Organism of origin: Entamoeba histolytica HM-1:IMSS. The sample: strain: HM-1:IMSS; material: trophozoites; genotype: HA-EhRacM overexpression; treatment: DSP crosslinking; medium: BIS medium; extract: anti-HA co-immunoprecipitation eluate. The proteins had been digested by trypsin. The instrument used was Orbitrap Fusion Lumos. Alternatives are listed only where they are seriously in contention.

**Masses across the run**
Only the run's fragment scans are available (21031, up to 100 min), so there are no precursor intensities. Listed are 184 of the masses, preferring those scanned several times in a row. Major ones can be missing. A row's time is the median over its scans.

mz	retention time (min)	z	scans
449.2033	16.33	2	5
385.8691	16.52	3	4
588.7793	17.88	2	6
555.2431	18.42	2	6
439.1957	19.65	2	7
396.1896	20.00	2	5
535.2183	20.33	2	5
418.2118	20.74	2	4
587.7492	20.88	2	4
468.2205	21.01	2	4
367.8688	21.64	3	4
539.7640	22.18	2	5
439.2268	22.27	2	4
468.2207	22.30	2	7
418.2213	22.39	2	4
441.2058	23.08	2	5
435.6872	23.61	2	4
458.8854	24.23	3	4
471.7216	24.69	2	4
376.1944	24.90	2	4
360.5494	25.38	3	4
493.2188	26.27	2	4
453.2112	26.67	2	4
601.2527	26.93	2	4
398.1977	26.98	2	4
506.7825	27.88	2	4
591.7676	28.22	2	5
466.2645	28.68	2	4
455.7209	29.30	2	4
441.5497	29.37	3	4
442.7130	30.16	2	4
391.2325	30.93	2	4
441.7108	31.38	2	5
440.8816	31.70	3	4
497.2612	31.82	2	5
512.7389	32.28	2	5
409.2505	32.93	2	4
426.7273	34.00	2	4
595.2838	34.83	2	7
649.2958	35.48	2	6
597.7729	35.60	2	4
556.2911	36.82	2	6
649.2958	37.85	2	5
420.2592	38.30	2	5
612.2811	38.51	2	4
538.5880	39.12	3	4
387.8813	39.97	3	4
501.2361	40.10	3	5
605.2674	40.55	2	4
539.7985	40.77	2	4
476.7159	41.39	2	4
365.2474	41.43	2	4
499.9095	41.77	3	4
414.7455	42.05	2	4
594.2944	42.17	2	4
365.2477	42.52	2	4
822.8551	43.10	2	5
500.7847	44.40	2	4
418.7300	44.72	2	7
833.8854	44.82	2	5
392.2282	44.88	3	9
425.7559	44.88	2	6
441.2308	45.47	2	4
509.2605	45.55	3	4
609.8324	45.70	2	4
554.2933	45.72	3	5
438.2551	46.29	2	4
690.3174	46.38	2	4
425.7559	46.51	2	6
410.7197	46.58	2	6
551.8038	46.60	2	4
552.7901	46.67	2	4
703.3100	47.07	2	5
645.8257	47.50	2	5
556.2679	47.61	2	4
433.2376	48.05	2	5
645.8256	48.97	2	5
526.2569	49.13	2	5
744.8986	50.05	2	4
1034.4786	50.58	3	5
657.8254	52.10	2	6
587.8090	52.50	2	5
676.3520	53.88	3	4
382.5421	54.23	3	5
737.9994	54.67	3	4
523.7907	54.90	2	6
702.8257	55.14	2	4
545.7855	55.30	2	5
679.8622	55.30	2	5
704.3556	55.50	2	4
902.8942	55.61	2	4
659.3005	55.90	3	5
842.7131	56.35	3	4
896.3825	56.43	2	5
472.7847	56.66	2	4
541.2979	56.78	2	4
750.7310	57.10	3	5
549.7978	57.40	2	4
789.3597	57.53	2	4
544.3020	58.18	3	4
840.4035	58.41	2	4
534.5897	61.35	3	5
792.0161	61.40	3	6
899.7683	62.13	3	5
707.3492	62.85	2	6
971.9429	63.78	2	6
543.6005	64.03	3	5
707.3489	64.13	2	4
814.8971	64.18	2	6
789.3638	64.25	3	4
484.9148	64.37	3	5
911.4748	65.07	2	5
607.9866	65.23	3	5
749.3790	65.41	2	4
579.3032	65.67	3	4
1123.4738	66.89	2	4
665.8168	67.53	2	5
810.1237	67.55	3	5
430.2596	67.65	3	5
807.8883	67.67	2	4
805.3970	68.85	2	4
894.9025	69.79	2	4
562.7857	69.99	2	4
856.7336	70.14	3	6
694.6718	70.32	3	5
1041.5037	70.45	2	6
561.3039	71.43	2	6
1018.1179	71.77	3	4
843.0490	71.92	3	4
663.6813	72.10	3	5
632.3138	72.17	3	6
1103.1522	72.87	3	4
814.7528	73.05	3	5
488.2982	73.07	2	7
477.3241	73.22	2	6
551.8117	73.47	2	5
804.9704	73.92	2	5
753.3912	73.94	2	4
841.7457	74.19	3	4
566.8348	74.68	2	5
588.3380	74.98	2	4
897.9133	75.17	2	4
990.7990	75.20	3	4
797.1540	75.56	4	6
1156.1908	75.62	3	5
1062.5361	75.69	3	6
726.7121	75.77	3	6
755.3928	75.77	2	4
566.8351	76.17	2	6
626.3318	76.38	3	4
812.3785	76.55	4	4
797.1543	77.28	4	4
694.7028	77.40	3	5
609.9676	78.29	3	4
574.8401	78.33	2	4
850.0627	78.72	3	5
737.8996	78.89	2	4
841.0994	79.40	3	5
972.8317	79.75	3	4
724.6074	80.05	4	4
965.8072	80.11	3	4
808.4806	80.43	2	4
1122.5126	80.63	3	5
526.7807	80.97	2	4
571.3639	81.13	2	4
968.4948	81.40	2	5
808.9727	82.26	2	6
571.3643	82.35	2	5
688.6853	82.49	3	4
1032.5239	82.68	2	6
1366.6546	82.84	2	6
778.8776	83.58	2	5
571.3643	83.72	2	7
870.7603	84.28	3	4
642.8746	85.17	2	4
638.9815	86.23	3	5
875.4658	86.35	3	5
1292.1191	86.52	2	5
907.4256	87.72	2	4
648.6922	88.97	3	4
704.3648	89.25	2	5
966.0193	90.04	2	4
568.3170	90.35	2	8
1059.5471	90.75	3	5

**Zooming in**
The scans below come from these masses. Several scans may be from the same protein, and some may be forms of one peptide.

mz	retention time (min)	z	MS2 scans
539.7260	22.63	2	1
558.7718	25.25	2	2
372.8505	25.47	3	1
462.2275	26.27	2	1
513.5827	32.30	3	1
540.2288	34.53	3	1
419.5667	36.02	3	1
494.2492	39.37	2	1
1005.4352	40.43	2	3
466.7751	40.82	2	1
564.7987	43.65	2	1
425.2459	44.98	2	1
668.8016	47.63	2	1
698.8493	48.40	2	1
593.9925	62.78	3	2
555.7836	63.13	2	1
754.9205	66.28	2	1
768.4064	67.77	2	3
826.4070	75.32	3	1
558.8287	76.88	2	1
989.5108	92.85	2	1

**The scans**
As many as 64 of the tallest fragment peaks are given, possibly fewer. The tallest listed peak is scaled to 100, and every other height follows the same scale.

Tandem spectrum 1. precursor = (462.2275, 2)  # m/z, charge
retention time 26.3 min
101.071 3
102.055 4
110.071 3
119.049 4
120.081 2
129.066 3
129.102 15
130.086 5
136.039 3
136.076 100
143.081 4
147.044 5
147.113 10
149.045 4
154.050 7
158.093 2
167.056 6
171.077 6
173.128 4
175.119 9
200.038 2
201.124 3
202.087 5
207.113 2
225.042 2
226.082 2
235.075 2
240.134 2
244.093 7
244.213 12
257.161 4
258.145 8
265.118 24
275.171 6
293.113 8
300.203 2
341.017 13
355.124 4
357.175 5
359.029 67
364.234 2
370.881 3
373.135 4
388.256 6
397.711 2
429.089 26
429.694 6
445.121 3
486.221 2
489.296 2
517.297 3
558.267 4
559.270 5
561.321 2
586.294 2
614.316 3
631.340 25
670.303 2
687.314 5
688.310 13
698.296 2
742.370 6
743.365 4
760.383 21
Possible identities:
1. YENELQK	0.99
Protein: MIB/HERC2 domain-containing protein (EHI_181140, C4M602)
What each peak is: y1 147.113, y2 275.171, y3 388.256, y4 517.297, y5 631.340, y6 760.383, b2 293.113, y1-H2O 129.102, y1-NH3 130.086, y2-H2O 257.161, y2-NH3 258.145, y5-NH3 614.316, y6-H2O 742.370, a2 265.118, int(EN-H2O) 226.082, int(EN) 244.093, int(ENE-H2O) 355.124, int(NEL) 357.175, int(ENE) 373.135, int(ENEL) 486.221, Q immonium 101.071, E immonium 102.055, Y immonium 136.076

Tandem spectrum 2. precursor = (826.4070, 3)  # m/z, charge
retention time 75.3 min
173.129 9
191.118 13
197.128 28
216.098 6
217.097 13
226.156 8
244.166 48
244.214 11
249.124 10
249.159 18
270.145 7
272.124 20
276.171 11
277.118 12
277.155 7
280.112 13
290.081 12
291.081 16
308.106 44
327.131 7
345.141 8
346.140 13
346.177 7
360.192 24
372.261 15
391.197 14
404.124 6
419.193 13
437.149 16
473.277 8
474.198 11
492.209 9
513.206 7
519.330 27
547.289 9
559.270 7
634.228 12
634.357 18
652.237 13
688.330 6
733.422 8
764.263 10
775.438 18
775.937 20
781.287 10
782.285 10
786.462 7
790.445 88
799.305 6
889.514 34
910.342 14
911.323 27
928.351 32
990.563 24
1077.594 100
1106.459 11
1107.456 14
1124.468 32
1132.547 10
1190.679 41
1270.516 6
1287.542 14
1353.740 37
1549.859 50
Possible identities:
1. FC(+57.02)ENTFEPVYISTVGVDFKPK	0.99
Protein: Rab family GTPase (EHI_143650, A0A8U0WP91)
What each peak is: y2 244.166, y3 372.261, y4 519.330, y5 634.357, y6 733.422, y7 790.445, y8 889.514, y9 990.563, y10 1077.594, y11 1190.679, y12 1353.740, y14 1549.859, y14++ 775.438, b2 308.106, b3 437.149, b5 652.237, b6 799.305, b7 928.351, b9 1124.468, b10 1287.542, y2-H2O 226.156, b5-H2O 634.228, b6-NH3 782.285, b7-H2O 910.342, b7-NH3 911.323, b9-H2O 1106.459, b10-NH3 1270.516, a2 280.112, int(PV) 197.128, int(NT) 216.098, int(TF) 249.124, int(YI-CO) 249.159, int(GVD) 272.124, int(FK) 276.171, int(FE) 277.118, int(YI) 277.155, int(C(+57.02)E) 290.081, int(ENT-H2O) 327.131, int(ENT) 345.141, int(PVY) 360.192, int(DFK) 391.197, int(C(+57.02)EN) 404.124, int(GVDF) 419.193, int(PVYI) 473.277, int(ENTF) 492.209, y14++ isotope 775.937, b9-H2O isotope 1107.456

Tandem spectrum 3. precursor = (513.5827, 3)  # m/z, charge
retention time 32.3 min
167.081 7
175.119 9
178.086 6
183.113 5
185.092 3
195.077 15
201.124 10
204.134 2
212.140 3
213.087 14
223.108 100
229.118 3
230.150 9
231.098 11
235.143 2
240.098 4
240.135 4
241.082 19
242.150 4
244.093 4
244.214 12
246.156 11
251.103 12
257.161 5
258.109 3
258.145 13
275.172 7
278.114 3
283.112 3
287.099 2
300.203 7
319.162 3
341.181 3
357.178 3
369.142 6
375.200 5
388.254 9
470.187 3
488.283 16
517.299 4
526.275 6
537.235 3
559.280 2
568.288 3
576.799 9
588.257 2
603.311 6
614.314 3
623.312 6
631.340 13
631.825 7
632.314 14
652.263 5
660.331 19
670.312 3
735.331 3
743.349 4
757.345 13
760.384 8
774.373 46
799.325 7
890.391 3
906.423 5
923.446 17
Against scan 1, the neutral mass is about 615.29 Da heavier. Shared peaks include that scan's y2, y3, y4, y5 and y6.
Possible identities:
1. EEQTKYENELQK	0.99
Protein: MIB/HERC2 domain-containing protein (EHI_181140, C4M602)
What each peak is: y2 275.172, y3 388.254, y4 517.299, y5 631.340, y6 760.384, y7 923.446, y8++ 526.275, y9++ 576.799, y2-H2O 257.161, y2-NH3 258.145, y5-NH3 614.314, y7-NH3 906.423, y9-NH3++ 568.288, y10-H2O++ 631.825, y10-NH3++ 632.314, b2-H2O 241.082, b3-H2O 369.142, b4-H2O 470.187, b7-H2O 890.391, a2 231.098, int(NEL) 357.178
Probable co-eluting peptide: SYNGDLEAR, 2+, precursor 512.74. Ions: y1 175.119, y2 246.156, b2 251.103, y3 375.200, y4 488.283, y5 603.311, y6 660.331, y7 774.373

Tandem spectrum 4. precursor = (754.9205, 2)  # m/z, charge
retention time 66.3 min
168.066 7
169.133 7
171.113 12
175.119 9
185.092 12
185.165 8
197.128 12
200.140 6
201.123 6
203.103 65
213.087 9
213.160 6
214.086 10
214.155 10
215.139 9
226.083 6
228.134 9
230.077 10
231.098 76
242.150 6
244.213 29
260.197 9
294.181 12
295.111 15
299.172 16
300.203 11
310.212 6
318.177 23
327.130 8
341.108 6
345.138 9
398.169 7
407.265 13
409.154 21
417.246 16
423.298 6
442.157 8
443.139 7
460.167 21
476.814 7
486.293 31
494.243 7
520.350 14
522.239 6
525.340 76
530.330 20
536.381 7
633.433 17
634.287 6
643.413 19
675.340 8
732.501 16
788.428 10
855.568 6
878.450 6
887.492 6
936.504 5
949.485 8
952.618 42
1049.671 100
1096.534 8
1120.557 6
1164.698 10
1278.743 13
Possible identities:
1. TENDPPVIILVGNK	0.99
Protein: Rab family GTPase (EHI_143650, A0A8U0WP91)
What each peak is: y3 318.177, y4 417.246, y5 530.330, y6 643.413, y8 855.568, y9 952.618, y9++ 476.814, y10 1049.671, y10++ 525.340, y11 1164.698, y12 1278.743, b2 231.098, b3 345.138, b4 460.167, b2-H2O 213.087, b3-H2O 327.130, b4-H2O 442.157, b4-NH3 443.139, a2 203.103, int(PV-CO) 169.133, int(VI-CO) 185.165, int(PV) 197.128, int(VI) 213.160, int(ND) 230.077, int(PPV) 294.181, int(PVI) 310.212, int(PPVI) 407.265, int(PVII) 423.298, int(PPVII) 520.350, int(PVIIL) 536.381, int(PPVIIL) 633.433
Probable co-eluting peptide: AVQIC(+57.02)SSYIPELK, 2+, precursor 754.40. Ions: b2 171.113, y2 260.197, b3 299.172, y4 486.293, y8 936.504, y9 1096.534

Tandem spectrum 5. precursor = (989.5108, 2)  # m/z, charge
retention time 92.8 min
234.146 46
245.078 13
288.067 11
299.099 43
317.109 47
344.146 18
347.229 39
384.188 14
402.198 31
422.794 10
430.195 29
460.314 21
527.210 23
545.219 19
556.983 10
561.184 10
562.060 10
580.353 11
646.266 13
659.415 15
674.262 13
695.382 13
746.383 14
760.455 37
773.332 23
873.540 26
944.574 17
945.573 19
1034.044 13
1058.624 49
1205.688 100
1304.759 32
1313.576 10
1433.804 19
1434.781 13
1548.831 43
Possible identities:
1. DGSGIDEVFNALTQAIISK	0.99
Protein: Rab family GTPase (EHI_143650, A0A8U0WP91)
What each peak is: y2 234.146, y3 347.229, y4 460.314, y6 659.415, y7 760.455, y8 873.540, y9 944.574, y10 1058.624, y11 1205.688, y12 1304.759, y13 1433.804, y14 1548.831, b4 317.109, b5 430.195, b6 545.219, b7 674.262, b8 773.332, b4-H2O 299.099, b6-H2O 527.210, a5 402.198, a7 646.266, int(DE) 245.078, int(DEV) 344.146, y9 isotope 945.573

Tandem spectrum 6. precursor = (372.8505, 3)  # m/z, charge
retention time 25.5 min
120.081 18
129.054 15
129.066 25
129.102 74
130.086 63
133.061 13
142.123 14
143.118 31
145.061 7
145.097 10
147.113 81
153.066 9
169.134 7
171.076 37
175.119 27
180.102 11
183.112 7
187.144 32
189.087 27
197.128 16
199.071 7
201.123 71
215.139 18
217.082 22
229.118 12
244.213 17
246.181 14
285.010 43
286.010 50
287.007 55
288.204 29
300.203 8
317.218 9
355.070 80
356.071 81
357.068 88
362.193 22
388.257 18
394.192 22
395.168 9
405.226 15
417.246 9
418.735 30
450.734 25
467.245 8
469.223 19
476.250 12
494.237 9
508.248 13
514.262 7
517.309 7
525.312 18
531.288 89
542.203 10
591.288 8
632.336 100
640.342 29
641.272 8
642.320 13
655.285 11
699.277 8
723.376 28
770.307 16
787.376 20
Possible identities:
1. TDLM(+15.99)DHAAVK	0.99
Protein: Rab family GTPase (EHI_143650, A0A8U0WP91)
What each peak is: y1 147.113, y2 246.181, y3 317.218, y4 388.257, y5 525.312, y6 640.342, y7 787.376, y7++ 394.192, y8++ 450.734, y9++ 508.248, b2 217.082, y1-H2O 129.102, y1-NH3 130.086, y7-CH4SO 723.376, y7-CH4SO++ 362.193, y8-CH4SO++ 418.735, y9-CH4SO++ 476.250, b2-H2O 199.071, a2 189.087, int(DHAA) 395.168

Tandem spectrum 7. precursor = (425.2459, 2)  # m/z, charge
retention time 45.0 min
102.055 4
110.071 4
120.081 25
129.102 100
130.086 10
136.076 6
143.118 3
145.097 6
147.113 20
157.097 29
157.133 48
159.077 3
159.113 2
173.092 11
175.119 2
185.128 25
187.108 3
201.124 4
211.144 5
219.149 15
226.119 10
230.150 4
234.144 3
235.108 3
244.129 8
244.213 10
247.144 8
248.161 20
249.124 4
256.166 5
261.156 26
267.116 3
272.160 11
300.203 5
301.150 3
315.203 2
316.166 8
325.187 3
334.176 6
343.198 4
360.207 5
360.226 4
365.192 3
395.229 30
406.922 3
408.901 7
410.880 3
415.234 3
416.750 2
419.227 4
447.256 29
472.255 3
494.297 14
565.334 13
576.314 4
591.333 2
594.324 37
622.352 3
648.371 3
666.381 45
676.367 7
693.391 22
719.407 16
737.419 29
Possible identities:
1. GVVFSVNK	0.99
Protein: MIB/HERC2 domain-containing protein (EHI_181140, C4M602)
What each peak is: y1 147.113, y2 261.156, y3 360.226, y4 447.256, y5 594.324, y6 693.391, b2 157.097, b3 256.166, y1-NH3 130.086, y2-NH3 244.129, y3-NH3 343.198, y5-H2O 576.314, y6-NH3 676.367, b5-H2O 472.255, a2 129.102, int(SV-CO) 159.113, int(SV) 187.108, int(VF-CO) 219.149, int(FS) 235.108, int(VF) 247.144, int(SVN) 301.150, int(VFS-H2O) 316.166, int(VFS) 334.176, F immonium 120.081
Probable co-eluting peptide: LATAVFTK, 2+, precursor 425.76. Ions: b2 185.128, y2 248.161, y3 395.229, y4 494.297, y5 565.334, y6 666.381, y7 737.419

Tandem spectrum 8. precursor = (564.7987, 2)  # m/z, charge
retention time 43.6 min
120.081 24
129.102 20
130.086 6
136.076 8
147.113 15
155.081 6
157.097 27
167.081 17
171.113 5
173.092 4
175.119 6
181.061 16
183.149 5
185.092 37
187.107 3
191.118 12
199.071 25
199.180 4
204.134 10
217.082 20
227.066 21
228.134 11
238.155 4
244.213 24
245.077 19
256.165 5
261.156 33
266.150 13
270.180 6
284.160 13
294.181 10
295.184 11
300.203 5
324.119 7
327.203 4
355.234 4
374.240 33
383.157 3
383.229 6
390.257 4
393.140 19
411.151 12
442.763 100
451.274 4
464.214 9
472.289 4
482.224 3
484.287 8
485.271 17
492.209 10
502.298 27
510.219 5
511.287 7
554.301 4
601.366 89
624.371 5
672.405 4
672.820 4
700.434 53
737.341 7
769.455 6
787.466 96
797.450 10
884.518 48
Possible identities:
1. EDPSVVQLGGK	0.99
Protein: Rab family GTPase (EHI_143650, A0A8U0WP91)
What each peak is: y1 147.113, y2 204.134, y3 261.156, y4 374.240, y5 502.298, y6 601.366, y7 700.434, y8 787.466, y9 884.518, y9++ 442.763, b2 245.077, y1-H2O 129.102, y1-NH3 130.086, y2-NH3 187.107, y5-NH3 485.271, y8-H2O 769.455, b2-H2O 227.066, b3-H2O 324.119, b4-H2O 411.151, b5-H2O 510.219, b7-H2O 737.341, a2 217.082, int(PS-CO) 157.097, int(PS-H2O) 167.081, int(LG) 171.113, int(PS) 185.092, int(VQ) 228.134, int(PSV-H2O) 266.150, int(PSV) 284.160, int(VVQ) 327.203, int(PSVV) 383.229, int(PSVVQ) 511.287, int(PSVVQL) 624.371

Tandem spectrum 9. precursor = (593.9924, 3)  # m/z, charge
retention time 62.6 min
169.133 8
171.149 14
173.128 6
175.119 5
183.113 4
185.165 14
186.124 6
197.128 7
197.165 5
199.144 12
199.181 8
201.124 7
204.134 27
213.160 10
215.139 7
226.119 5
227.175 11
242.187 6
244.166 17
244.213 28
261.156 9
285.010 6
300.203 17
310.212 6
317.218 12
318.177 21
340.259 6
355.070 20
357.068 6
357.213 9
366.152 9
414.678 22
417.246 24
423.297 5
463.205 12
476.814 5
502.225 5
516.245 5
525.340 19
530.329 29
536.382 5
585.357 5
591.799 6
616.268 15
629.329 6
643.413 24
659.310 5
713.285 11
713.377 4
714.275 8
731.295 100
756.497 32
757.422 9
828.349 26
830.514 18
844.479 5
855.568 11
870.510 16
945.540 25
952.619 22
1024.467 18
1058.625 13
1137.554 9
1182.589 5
Compared with scan 4, the neutral mass is about 271.13 Da heavier. Shared peaks include scan 4's y3, y4, y5, y6, y8, y9, y9++ and y10++. Moved by the same mass: that scan's b2 to 502.225 (b4 here), b3 to 616.268 (b5 here), b4 to 731.295 (b6 here).
Possible identities:
1. DRTENDPPVIILVGNK	0.99
Protein: Rab family GTPase (EHI_143650, A0A8U0WP91)
What each peak is: y2 261.156, y3 318.177, y4 417.246, y5 530.329, y6 643.413, y7 756.497, y8 855.568, y9 952.619, y9++ 476.814, y10++ 525.340, b4 502.225, b5 616.268, b6 731.295, b6++ 366.152, b7 828.349, b7++ 414.678, b8++ 463.205, b9 1024.467, b10 1137.554, b6-H2O 713.285, b6-NH3 714.275, int(PV-CO) 169.133, int(VI-CO) 185.165, int(PV) 197.128, int(II-CO) 199.181, int(VI) 213.160, int(II) 227.175, int(PVI) 310.212, int(IIL) 340.259, int(PVII) 423.297, int(PVIIL) 536.382

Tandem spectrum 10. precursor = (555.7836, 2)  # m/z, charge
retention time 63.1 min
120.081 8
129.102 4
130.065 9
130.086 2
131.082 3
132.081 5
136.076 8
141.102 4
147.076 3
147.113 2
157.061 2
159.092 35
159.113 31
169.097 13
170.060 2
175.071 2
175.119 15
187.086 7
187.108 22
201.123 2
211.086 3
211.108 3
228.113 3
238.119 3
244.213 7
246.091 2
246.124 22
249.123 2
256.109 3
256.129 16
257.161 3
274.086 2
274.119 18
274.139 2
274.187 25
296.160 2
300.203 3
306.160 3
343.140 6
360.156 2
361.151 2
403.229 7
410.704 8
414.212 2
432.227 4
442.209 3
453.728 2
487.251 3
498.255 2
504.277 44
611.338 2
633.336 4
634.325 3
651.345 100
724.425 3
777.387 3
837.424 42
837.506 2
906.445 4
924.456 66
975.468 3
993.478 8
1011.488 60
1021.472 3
Possible identities:
1. VSSWFTEVR	0.99
Protein: Rab family GTPase (EHI_143650, A0A8U0WP91)
What each peak is: y1 175.119, y2 274.187, y3 403.229, y4 504.277, y5 651.345, y6 837.424, y7 924.456, y8 1011.488, b2 187.108, b3 274.139, y2-NH3 257.161, y4-NH3 487.251, y5-H2O 633.336, y5-NH3 634.325, y6-NH3++ 410.704, y7-H2O 906.445, y7-H2O++ 453.728, y8-H2O 993.478, b2-H2O 169.097, b3-H2O 256.129, b4-H2O 442.209, a2 159.113, int(SS-CO) 147.076, int(SS-H2O) 157.061, int(SS) 175.071, int(SW-CO) 246.124, int(FT) 249.123, int(SW-H2O) 256.109, int(SW) 274.119, int(SSW-H2O) 343.140, int(SSW) 361.151, F immonium 120.081, W immonium 159.092

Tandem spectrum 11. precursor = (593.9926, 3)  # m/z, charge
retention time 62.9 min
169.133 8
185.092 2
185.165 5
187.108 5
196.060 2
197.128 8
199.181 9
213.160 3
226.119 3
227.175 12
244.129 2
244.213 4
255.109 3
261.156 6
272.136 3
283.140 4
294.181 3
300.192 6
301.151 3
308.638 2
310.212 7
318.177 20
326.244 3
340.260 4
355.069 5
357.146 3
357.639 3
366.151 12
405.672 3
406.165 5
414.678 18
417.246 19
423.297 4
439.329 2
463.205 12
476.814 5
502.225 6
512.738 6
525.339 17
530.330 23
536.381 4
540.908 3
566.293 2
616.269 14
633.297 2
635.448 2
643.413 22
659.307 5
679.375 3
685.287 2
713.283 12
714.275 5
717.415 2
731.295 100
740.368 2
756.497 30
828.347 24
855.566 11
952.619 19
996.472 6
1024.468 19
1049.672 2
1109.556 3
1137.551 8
The same precursor as scan 9 and at about the same time. The peaks in common include that scan's y4, y5, y6, y7, y8, y9, y9++ and y10++.
Possible identities:
1. DRTENDPPVIILVGNK	0.99
Protein: Rab family GTPase (EHI_143650, A0A8U0WP91)
What each peak is: y2 261.156, y3 318.177, y4 417.246, y5 530.330, y6 643.413, y7 756.497, y8 855.566, y9 952.619, y9++ 476.814, y10 1049.672, y10++ 525.339, b2 272.136, b4 502.225, b5 616.269, b5++ 308.638, b6 731.295, b6++ 366.151, b7 828.347, b7++ 414.678, b8++ 463.205, b9 1024.468, b9++ 512.738, b10 1137.551, y2-NH3 244.129, y3-NH3 301.151, b2-NH3 255.109, b6-H2O 713.283, b6-NH3 714.275, b6-H2O++ 357.146, b6-NH3++ 357.639, b7-H2O++ 405.672, b7-NH3++ 406.165, a9 996.472, a10 1109.556, int(PV-CO) 169.133, int(VI-CO) 185.165, int(PV) 197.128, int(II-CO) 199.181, int(VI) 213.160, int(II) 227.175, int(PPV) 294.181, int(PVI) 310.212, int(VII) 326.244, int(IIL) 340.260, int(PVII) 423.297, int(VIIL) 439.329, int(PVIIL) 536.381, int(PVIILV) 635.448

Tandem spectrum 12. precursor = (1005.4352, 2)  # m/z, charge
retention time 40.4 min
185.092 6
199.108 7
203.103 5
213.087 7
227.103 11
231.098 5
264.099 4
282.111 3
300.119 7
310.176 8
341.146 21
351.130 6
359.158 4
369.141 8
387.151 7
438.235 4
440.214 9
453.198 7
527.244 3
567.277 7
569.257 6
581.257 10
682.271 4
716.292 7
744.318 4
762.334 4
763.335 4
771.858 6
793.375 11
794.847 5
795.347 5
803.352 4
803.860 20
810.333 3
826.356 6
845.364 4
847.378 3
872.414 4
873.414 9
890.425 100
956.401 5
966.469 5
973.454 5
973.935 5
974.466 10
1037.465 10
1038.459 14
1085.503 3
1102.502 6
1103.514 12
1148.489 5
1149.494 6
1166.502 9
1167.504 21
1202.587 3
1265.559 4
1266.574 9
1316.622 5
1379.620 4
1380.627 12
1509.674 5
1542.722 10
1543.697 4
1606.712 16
Possible identities:
1. ETSSPENVEM(+15.99)PPEEQYK	0.99
Protein: MIB/HERC2 domain-containing protein (EHI_181140, C4M602)
What each peak is: y2 310.176, y3 438.235, y4 567.277, y6 793.375, y7 890.425, y8 1037.465, y9 1166.502, y10 1265.559, y11 1379.620, y13++ 803.352, b2 231.098, y7-H2O 872.414, y9-CH4SO 1102.502, y9-H2O 1148.489, y9-NH3 1149.494, y13-NH3++ 794.847, b2-H2O 213.087, b3-H2O 300.119, b4-H2O 387.151, b8-H2O 826.356, a2 203.103, int(SP) 185.092, int(PE-CO) 199.108, int(PE) 227.103, int(PEN) 341.146, int(PENV) 440.214, int(PPEE) 453.198, int(PENVE) 569.257, int(PPEEQ) 581.257, int(PENVEM(+15.99)) 716.292, int(PPEEQY) 744.318, y13-NH3++ isotope 795.347

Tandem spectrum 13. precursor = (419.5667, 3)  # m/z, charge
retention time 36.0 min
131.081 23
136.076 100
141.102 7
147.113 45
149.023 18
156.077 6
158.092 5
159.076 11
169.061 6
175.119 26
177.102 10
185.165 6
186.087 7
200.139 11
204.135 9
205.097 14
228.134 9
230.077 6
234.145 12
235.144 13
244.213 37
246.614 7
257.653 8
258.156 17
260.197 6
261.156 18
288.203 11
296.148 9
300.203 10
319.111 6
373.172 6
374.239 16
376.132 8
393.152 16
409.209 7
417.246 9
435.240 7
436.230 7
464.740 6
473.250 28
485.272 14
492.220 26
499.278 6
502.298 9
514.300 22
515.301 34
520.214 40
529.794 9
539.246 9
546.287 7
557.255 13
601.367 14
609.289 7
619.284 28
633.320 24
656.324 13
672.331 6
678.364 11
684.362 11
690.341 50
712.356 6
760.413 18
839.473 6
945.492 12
Against scan 8, this peptide measures about 128.10 Da heavier. Recurring here: scan 8's y1, y2, y3, y4, y5 and y6. Moved by the same mass: scan 8's b2 to 373.172 (b3 here).
Possible identities:
1. KEDPSVVQLGGK	0.99
Protein: Rab family GTPase (EHI_143650, A0A8U0WP91)
What each peak is: y1 147.113, y2 204.135, y3 261.156, y3++ 131.081, y4 374.239, y5 502.298, y6 601.367, b3 373.172, b5 557.255, b6 656.324, y5-NH3 485.272, b5-H2O 539.246
Probable co-eluting peptide: FGSEELR, 2+, precursor 419.21. Ions: y1 175.119, b2 205.097, y2 288.203, y3 417.246, y4 546.287, y5 633.320, y6 690.341

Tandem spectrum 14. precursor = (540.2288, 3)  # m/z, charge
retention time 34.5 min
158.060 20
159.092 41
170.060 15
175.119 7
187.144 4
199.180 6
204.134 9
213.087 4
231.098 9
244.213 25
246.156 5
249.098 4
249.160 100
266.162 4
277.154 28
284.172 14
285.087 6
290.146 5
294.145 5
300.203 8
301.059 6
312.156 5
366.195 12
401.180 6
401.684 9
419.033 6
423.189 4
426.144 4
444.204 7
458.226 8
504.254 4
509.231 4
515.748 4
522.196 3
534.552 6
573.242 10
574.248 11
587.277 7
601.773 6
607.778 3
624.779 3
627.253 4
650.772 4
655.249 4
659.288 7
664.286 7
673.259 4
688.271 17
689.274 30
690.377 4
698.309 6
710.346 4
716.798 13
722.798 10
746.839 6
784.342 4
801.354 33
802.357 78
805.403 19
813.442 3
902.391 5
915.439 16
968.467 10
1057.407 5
Possible identities:
1. WDDGDKTHC(+57.02)NWGK	0.99
Protein: MIB/HERC2 domain-containing protein (EHI_181140, C4M602)
What each peak is: y2 204.134, y4 504.254, y5 664.286, y6 801.354, y6++ 401.180, y7 902.391, y8++ 515.748, y10++ 601.773, y11++ 659.288, y12++ 716.798, y11-NH3++ 650.772, parent-NH3+++ 534.552, W immonium 159.092

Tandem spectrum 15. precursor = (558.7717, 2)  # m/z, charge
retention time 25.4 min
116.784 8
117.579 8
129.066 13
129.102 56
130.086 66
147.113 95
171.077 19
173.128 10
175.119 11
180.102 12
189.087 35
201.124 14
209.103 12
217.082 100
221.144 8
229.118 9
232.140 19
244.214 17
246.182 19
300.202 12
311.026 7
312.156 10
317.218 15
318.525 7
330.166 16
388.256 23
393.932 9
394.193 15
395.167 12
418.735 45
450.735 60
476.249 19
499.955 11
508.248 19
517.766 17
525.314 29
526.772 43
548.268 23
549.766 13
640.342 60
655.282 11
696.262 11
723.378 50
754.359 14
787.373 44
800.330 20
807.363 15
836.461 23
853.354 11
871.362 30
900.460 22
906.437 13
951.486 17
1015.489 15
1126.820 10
Same neutral mass as scan 6, at another charge and at about the same time. Recurring here: scan 6's y3, y4, y5, y6, y7, y7++, y8++ and y9++.
Possible identities:
1. TDLM(+15.99)DHAAVK	0.99
Protein: Rab family GTPase (EHI_143650, A0A8U0WP91)
What each peak is: y1 147.113, y2 246.182, y3 317.218, y4 388.256, y5 525.314, y6 640.342, y7 787.373, y7++ 394.193, y8 900.460, y8++ 450.735, y9 1015.489, y9++ 508.248, b2 217.082, b3 330.166, b7 800.330, b8 871.362, y1-H2O 129.102, y1-NH3 130.086, y7-CH4SO 723.378, y8-CH4SO 836.461, y8-CH4SO++ 418.735, y9-CH4SO 951.486, y9-CH4SO++ 476.249, b3-H2O 312.156, b8-CH4SO 807.363, b8-H2O 853.354, b9-CH4SO 906.437, a2 189.087, parent-CH4SO++ 526.772, parent-H2O++ 549.766, int(DL-CO) 201.124, int(HA) 209.103, int(DL) 229.118, int(DHAA) 395.167

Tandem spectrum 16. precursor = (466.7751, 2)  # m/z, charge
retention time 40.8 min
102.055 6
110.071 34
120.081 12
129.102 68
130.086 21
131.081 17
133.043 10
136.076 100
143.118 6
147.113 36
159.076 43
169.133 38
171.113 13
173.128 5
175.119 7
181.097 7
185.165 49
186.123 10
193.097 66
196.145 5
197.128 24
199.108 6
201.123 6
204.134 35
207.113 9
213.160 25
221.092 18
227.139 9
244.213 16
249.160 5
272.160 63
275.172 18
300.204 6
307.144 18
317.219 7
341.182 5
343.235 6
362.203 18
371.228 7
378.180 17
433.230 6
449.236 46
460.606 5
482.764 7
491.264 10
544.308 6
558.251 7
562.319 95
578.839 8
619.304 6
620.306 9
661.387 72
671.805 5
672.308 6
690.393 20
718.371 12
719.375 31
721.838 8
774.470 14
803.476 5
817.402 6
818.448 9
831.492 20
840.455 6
Possible identities:
1. TGLVLSSAGK	0.99
Protein: MIB/HERC2 domain-containing protein (EHI_181140, C4M602)
What each peak is: y1 147.113, y2 204.134, y3 275.172, y4 362.203, y5 449.236, y6 562.319, y7 661.387, y8 774.470, y9 831.492, b2 159.076, b3 272.160, b4 371.228, y1-H2O 129.102, y1-NH3 130.086, y2-H2O 186.123, y6-H2O 544.308, a2 131.081, a4 343.235

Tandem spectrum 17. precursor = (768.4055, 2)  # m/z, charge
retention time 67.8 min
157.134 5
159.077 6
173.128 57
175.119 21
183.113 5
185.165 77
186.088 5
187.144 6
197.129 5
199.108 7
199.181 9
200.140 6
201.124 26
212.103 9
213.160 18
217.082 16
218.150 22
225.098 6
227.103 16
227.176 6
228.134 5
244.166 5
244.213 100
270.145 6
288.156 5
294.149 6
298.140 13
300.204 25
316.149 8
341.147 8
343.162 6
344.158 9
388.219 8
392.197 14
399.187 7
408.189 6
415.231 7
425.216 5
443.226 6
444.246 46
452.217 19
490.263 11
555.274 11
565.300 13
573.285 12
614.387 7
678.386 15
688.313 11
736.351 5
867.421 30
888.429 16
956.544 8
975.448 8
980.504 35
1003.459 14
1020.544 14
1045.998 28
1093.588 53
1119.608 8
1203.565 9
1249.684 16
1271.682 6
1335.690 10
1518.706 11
Possible identities:
1. GTQGVLIVYDVTDR	0.99
Protein: Rab family GTPase (EHI_143650, A0A8U0WP91)
What each peak is: y1 175.119, y4 490.263, y7 867.421, y8 980.504, y9 1093.588, y11 1249.684, b2 159.077, b4 344.158, b5 443.226, b5-H2O 425.216, a5 415.231

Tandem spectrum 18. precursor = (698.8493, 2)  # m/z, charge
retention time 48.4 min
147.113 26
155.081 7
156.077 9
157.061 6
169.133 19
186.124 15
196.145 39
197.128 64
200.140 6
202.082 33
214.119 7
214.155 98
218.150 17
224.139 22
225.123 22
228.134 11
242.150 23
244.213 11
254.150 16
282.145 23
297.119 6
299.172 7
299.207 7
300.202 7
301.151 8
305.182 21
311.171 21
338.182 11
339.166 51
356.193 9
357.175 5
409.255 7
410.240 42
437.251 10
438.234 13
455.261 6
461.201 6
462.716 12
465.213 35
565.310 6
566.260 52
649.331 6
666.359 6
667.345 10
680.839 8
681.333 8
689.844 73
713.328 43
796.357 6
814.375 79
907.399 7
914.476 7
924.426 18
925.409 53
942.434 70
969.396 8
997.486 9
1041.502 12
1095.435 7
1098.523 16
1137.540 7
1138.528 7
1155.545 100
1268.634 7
Possible identities:
1. QLGGVQTFTC(+57.02)SAK	0.99
Protein: Rab family GTPase (EHI_143650, A0A8U0WP91)
What each peak is: y1 147.113, y2 218.150, y3 305.182, y4 465.213, y5 566.260, y6 713.328, y7 814.375, y8 942.434, y9 1041.502, y10 1098.523, y11 1155.545, y12 1268.634, b2 242.150, b3 299.172, b4 356.193, b5 455.261, y2-H2O 200.140, y8-H2O 924.426, y8-NH3 925.409, y8-H2O++ 462.716, y11-H2O 1137.540, y11-NH3 1138.528, b2-H2O 224.139, b2-NH3 225.123, b3-NH3 282.145, b4-H2O 338.182, b4-NH3 339.166, b5-H2O 437.251, b5-NH3 438.234, b6-H2O 565.310, b7-H2O 666.359, b7-NH3 667.345, b9-H2O 914.476, a2 214.155, parent-H2O++ 689.844, int(GGV) 214.119, int(VQ) 228.134

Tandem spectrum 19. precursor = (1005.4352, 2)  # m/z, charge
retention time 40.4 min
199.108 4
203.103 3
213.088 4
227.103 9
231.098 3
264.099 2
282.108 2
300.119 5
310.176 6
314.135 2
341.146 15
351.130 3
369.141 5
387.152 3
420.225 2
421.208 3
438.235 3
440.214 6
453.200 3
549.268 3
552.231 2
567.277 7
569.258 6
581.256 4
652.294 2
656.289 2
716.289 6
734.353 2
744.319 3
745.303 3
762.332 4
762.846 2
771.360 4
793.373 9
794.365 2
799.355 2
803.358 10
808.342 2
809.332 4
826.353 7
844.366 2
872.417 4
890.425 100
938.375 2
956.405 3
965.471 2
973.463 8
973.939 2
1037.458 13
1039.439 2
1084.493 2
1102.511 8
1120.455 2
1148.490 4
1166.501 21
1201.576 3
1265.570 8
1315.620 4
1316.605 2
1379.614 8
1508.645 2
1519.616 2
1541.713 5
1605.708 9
The same precursor as scan 12 and at about the same time. The peaks in common include scan 12's y4, y6, y7, y8, y9, y10, y11 and y13++.
Possible identities:
1. ETSSPENVEM(+15.99)PPEEQYK	0.99
Protein: MIB/HERC2 domain-containing protein (EHI_181140, C4M602)
What each peak is: y2 310.176, y3 438.235, y4 567.277, y6 793.373, y7 890.425, y8 1037.458, y9 1166.501, y10 1265.570, y11 1379.614, y12 1508.645, y13 1605.708, y13++ 803.358, b2 231.098, b7 745.303, b8 844.366, b10 1120.455, y3-H2O 420.225, y3-NH3 421.208, y4-H2O 549.268, y7-H2O 872.417, y8-CH4SO 973.463, y9-CH4SO 1102.511, y9-H2O 1148.490, y10-CH4SO 1201.576, y11-CH4SO 1315.620, y13-CH4SO 1541.713, y13-CH4SO++ 771.360, b2-H2O 213.088, b3-H2O 300.119, b4-H2O 387.152, b8-H2O 826.353, a2 203.103, int(PE-CO) 199.108, int(PE) 227.103, int(SPE) 314.135, int(PEN) 341.146, int(PENV) 440.214, int(PPEE) 453.200, int(PENVE) 569.258, int(PPEEQ) 581.256, int(PENVEM(+15.99)) 716.289, int(PPEEQY) 744.319

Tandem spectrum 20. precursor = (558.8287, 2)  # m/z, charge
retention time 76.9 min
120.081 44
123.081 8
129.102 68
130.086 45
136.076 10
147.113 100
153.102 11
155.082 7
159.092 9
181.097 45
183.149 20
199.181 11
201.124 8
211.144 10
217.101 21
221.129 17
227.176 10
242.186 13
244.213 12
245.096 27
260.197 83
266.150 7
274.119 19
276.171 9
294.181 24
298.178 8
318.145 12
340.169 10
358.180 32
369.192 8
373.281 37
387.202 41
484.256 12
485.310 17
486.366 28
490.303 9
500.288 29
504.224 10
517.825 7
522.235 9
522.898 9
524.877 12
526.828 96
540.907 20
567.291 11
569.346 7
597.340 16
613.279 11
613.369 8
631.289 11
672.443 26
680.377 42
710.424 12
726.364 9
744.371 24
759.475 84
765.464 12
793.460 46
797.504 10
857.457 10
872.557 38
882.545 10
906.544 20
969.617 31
Possible identities:
1. M(+15.99)PLSWIILK	0.99
Protein: MIB/HERC2 domain-containing protein (EHI_181140, C4M602)
What each peak is: y1 147.113, y2 260.197, y3 373.281, y4 486.366, y5 672.443, y6 759.475, y7 872.557, y8 969.617, y8++ 485.310, b2 245.096, b3 358.180, b5 631.289, b6 744.371, b7 857.457, y1-H2O 129.102, y1-NH3 130.086, y2-H2O 242.186, b2-CH4SO 181.097, b3-CH4SO 294.181, b3-H2O 340.169, b5-CH4SO 567.291, b5-H2O 613.279, b6-CH4SO 680.377, b6-H2O 726.364, b7-CH4SO 793.460, b8-CH4SO 906.544, a2 217.101, parent-CH4SO++ 526.828, int(PL-CO) 183.149, int(II-CO) 199.181, int(LS) 201.124, int(PL) 211.144, int(II) 227.176, int(SW) 274.119, int(PLS) 298.178, int(LSW-H2O) 369.192, int(LSW) 387.202, int(PLSW) 484.256, int(LSWI) 500.288, int(PLSWI) 597.340, int(PLSWII) 710.424, W immonium 159.092

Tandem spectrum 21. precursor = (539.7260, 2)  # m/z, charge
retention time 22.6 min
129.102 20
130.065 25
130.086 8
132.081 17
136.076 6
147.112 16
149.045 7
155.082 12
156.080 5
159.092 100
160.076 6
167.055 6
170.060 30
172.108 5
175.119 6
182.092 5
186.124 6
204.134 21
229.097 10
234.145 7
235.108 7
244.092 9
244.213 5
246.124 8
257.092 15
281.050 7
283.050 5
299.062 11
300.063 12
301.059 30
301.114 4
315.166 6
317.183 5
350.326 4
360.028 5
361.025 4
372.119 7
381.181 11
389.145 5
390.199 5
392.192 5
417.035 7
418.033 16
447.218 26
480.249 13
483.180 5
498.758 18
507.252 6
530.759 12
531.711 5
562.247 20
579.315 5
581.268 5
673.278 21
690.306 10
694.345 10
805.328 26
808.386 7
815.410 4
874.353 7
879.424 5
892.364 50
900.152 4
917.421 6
Possible identities:
1. WSDQDGGEGK	0.99
Protein: MIB/HERC2 domain-containing protein (EHI_181140, C4M602)
What each peak is: y1 147.112, y2 204.134, y4 390.199, y5 447.218, y6 562.247, y7 690.306, y8 805.328, y9 892.364, b3 389.145, y1-H2O 129.102, y1-NH3 130.086, y2-H2O 186.124, y3-H2O 315.166, y7-NH3 673.278, y9-H2O 874.353, a2 246.124, int(DQ) 244.092, int(QDG) 301.114, W immonium 159.092
Probable co-eluting peptide: QAANDVVM(+15.99)SK, 2+, precursor 539.76. Ions: y2 234.145, y3 381.181, y4 480.249, y5 579.315, y6 694.345, y7 808.386, y8 879.424

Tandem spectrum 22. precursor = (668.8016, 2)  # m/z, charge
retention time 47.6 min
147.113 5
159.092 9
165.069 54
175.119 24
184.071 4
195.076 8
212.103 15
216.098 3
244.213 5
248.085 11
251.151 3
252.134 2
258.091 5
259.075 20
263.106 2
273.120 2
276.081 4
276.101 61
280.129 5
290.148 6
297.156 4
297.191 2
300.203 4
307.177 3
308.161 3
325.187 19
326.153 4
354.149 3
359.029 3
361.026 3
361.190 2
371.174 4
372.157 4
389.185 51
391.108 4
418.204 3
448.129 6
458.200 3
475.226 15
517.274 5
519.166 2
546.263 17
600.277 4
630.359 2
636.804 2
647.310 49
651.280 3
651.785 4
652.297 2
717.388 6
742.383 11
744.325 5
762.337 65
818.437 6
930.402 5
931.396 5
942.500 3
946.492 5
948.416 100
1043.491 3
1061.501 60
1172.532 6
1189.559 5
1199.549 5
Possible identities:
1. M(+15.99)QLWDTAGQDR	0.99
Protein: Rab family GTPase (EHI_143650, A0A8U0WP91)
What each peak is: y1 175.119, y2 290.148, y3 418.204, y4 475.226, y5 546.263, y6 647.310, y7 762.337, y8 948.416, y9 1061.501, y10 1189.559, b2 276.101, b3 389.185, y2-NH3 273.120, y4-NH3 458.200, y7-H2O 744.325, y8-H2O 930.402, y8-NH3 931.396, y9-H2O 1043.491, y10-NH3 1172.532, b2-CH4SO 212.103, b2-H2O 258.091, b2-NH3 259.075, b3-CH4SO 325.187, b3-H2O 371.174, b3-NH3 372.157, a3 361.190, parent-CH4SO++ 636.804, W immonium 159.092

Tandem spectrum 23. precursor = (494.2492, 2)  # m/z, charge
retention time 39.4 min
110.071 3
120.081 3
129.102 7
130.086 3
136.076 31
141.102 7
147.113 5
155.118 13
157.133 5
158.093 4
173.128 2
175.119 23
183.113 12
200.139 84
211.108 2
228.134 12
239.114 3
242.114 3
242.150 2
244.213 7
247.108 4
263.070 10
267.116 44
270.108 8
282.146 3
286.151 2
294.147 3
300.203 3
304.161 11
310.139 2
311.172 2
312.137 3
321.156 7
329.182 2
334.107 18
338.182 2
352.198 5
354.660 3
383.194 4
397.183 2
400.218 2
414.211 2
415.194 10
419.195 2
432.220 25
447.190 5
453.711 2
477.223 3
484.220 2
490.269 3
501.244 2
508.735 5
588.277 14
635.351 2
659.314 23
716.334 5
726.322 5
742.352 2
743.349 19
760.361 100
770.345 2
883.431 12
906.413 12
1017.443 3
Possible identities:
1. NITASYYR	0.99
Protein: Rab family GTPase (EHI_143650, A0A8U0WP91)
What each peak is: y1 175.119, y2 338.182, y3 501.244, y4 588.277, y5 659.314, y6 760.361, b2 228.134, b3 329.182, b4 400.218, y1-NH3 158.093, y2-NH3 321.156, y3-NH3 484.220, y6-H2O 742.352, b2-NH3 211.108, b3-H2O 311.172, b4-NH3 383.194, a2 200.139, Y immonium 136.076

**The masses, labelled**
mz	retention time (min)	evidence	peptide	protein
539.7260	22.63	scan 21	WSDQDGGEGK	MIB/HERC2 domain-containing protein (C4M602)
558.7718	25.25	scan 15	TDLM(+15.99)DHAAVK	Rab family GTPase (A0A8U0WP91)
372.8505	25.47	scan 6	TDLM(+15.99)DHAAVK	Rab family GTPase (A0A8U0WP91)
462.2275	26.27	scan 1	YENELQK	MIB/HERC2 domain-containing protein (C4M602)
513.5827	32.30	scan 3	EEQTKYENELQK	MIB/HERC2 domain-containing protein (C4M602)
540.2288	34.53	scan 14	WDDGDKTHC(+57.02)NWGK	MIB/HERC2 domain-containing protein (C4M602)
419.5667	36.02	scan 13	KEDPSVVQLGGK	Rab family GTPase (A0A8U0WP91)
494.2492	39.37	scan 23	NITASYYR	Rab family GTPase (A0A8U0WP91)
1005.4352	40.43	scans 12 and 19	ETSSPENVEM(+15.99)PPEEQYK	MIB/HERC2 domain-containing protein (C4M602)
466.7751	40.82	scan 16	TGLVLSSAGK	MIB/HERC2 domain-containing protein (C4M602)
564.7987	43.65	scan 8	EDPSVVQLGGK	Rab family GTPase (A0A8U0WP91)
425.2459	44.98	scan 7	GVVFSVNK	MIB/HERC2 domain-containing protein (C4M602)
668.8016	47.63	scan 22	M(+15.99)QLWDTAGQDR	Rab family GTPase (A0A8U0WP91)
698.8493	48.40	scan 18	QLGGVQTFTC(+57.02)SAK	Rab family GTPase (A0A8U0WP91)
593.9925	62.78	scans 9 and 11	DRTENDPPVIILVGNK	Rab family GTPase (A0A8U0WP91)
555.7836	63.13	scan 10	VSSWFTEVR	Rab family GTPase (A0A8U0WP91)
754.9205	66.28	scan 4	TENDPPVIILVGNK	Rab family GTPase (A0A8U0WP91)
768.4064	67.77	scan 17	GTQGVLIVYDVTDR	Rab family GTPase (A0A8U0WP91)
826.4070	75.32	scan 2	FC(+57.02)ENTFEPVYISTVGVDFKPK	Rab family GTPase (A0A8U0WP91)
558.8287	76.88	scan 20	M(+15.99)PLSWIILK	MIB/HERC2 domain-containing protein (C4M602)
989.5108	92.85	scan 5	DGSGIDEVFNALTQAIISK	Rab family GTPase (A0A8U0WP91)

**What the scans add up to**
- Scans 1, 3, 7, 12, 14, 16, 19, 20 and 21: 8 peptides of MIB/HERC2 domain-containing protein (EHI_181140, C4M602). These scans cover residues 22-33, 55-80, 100-107, 115-127 and 171-190 of its 219 residues.
- Scans 2, 4, 5, 6, 8, 9, 10, 11, 13, 15, 17, 18, 22 and 23: 12 peptides of Rab family GTPase (EHI_143650, A0A8U0WP91). These scans cover residues 29-49, 60-70, 73-94, 100-134, 144-175 and 183-194 of its 208 residues.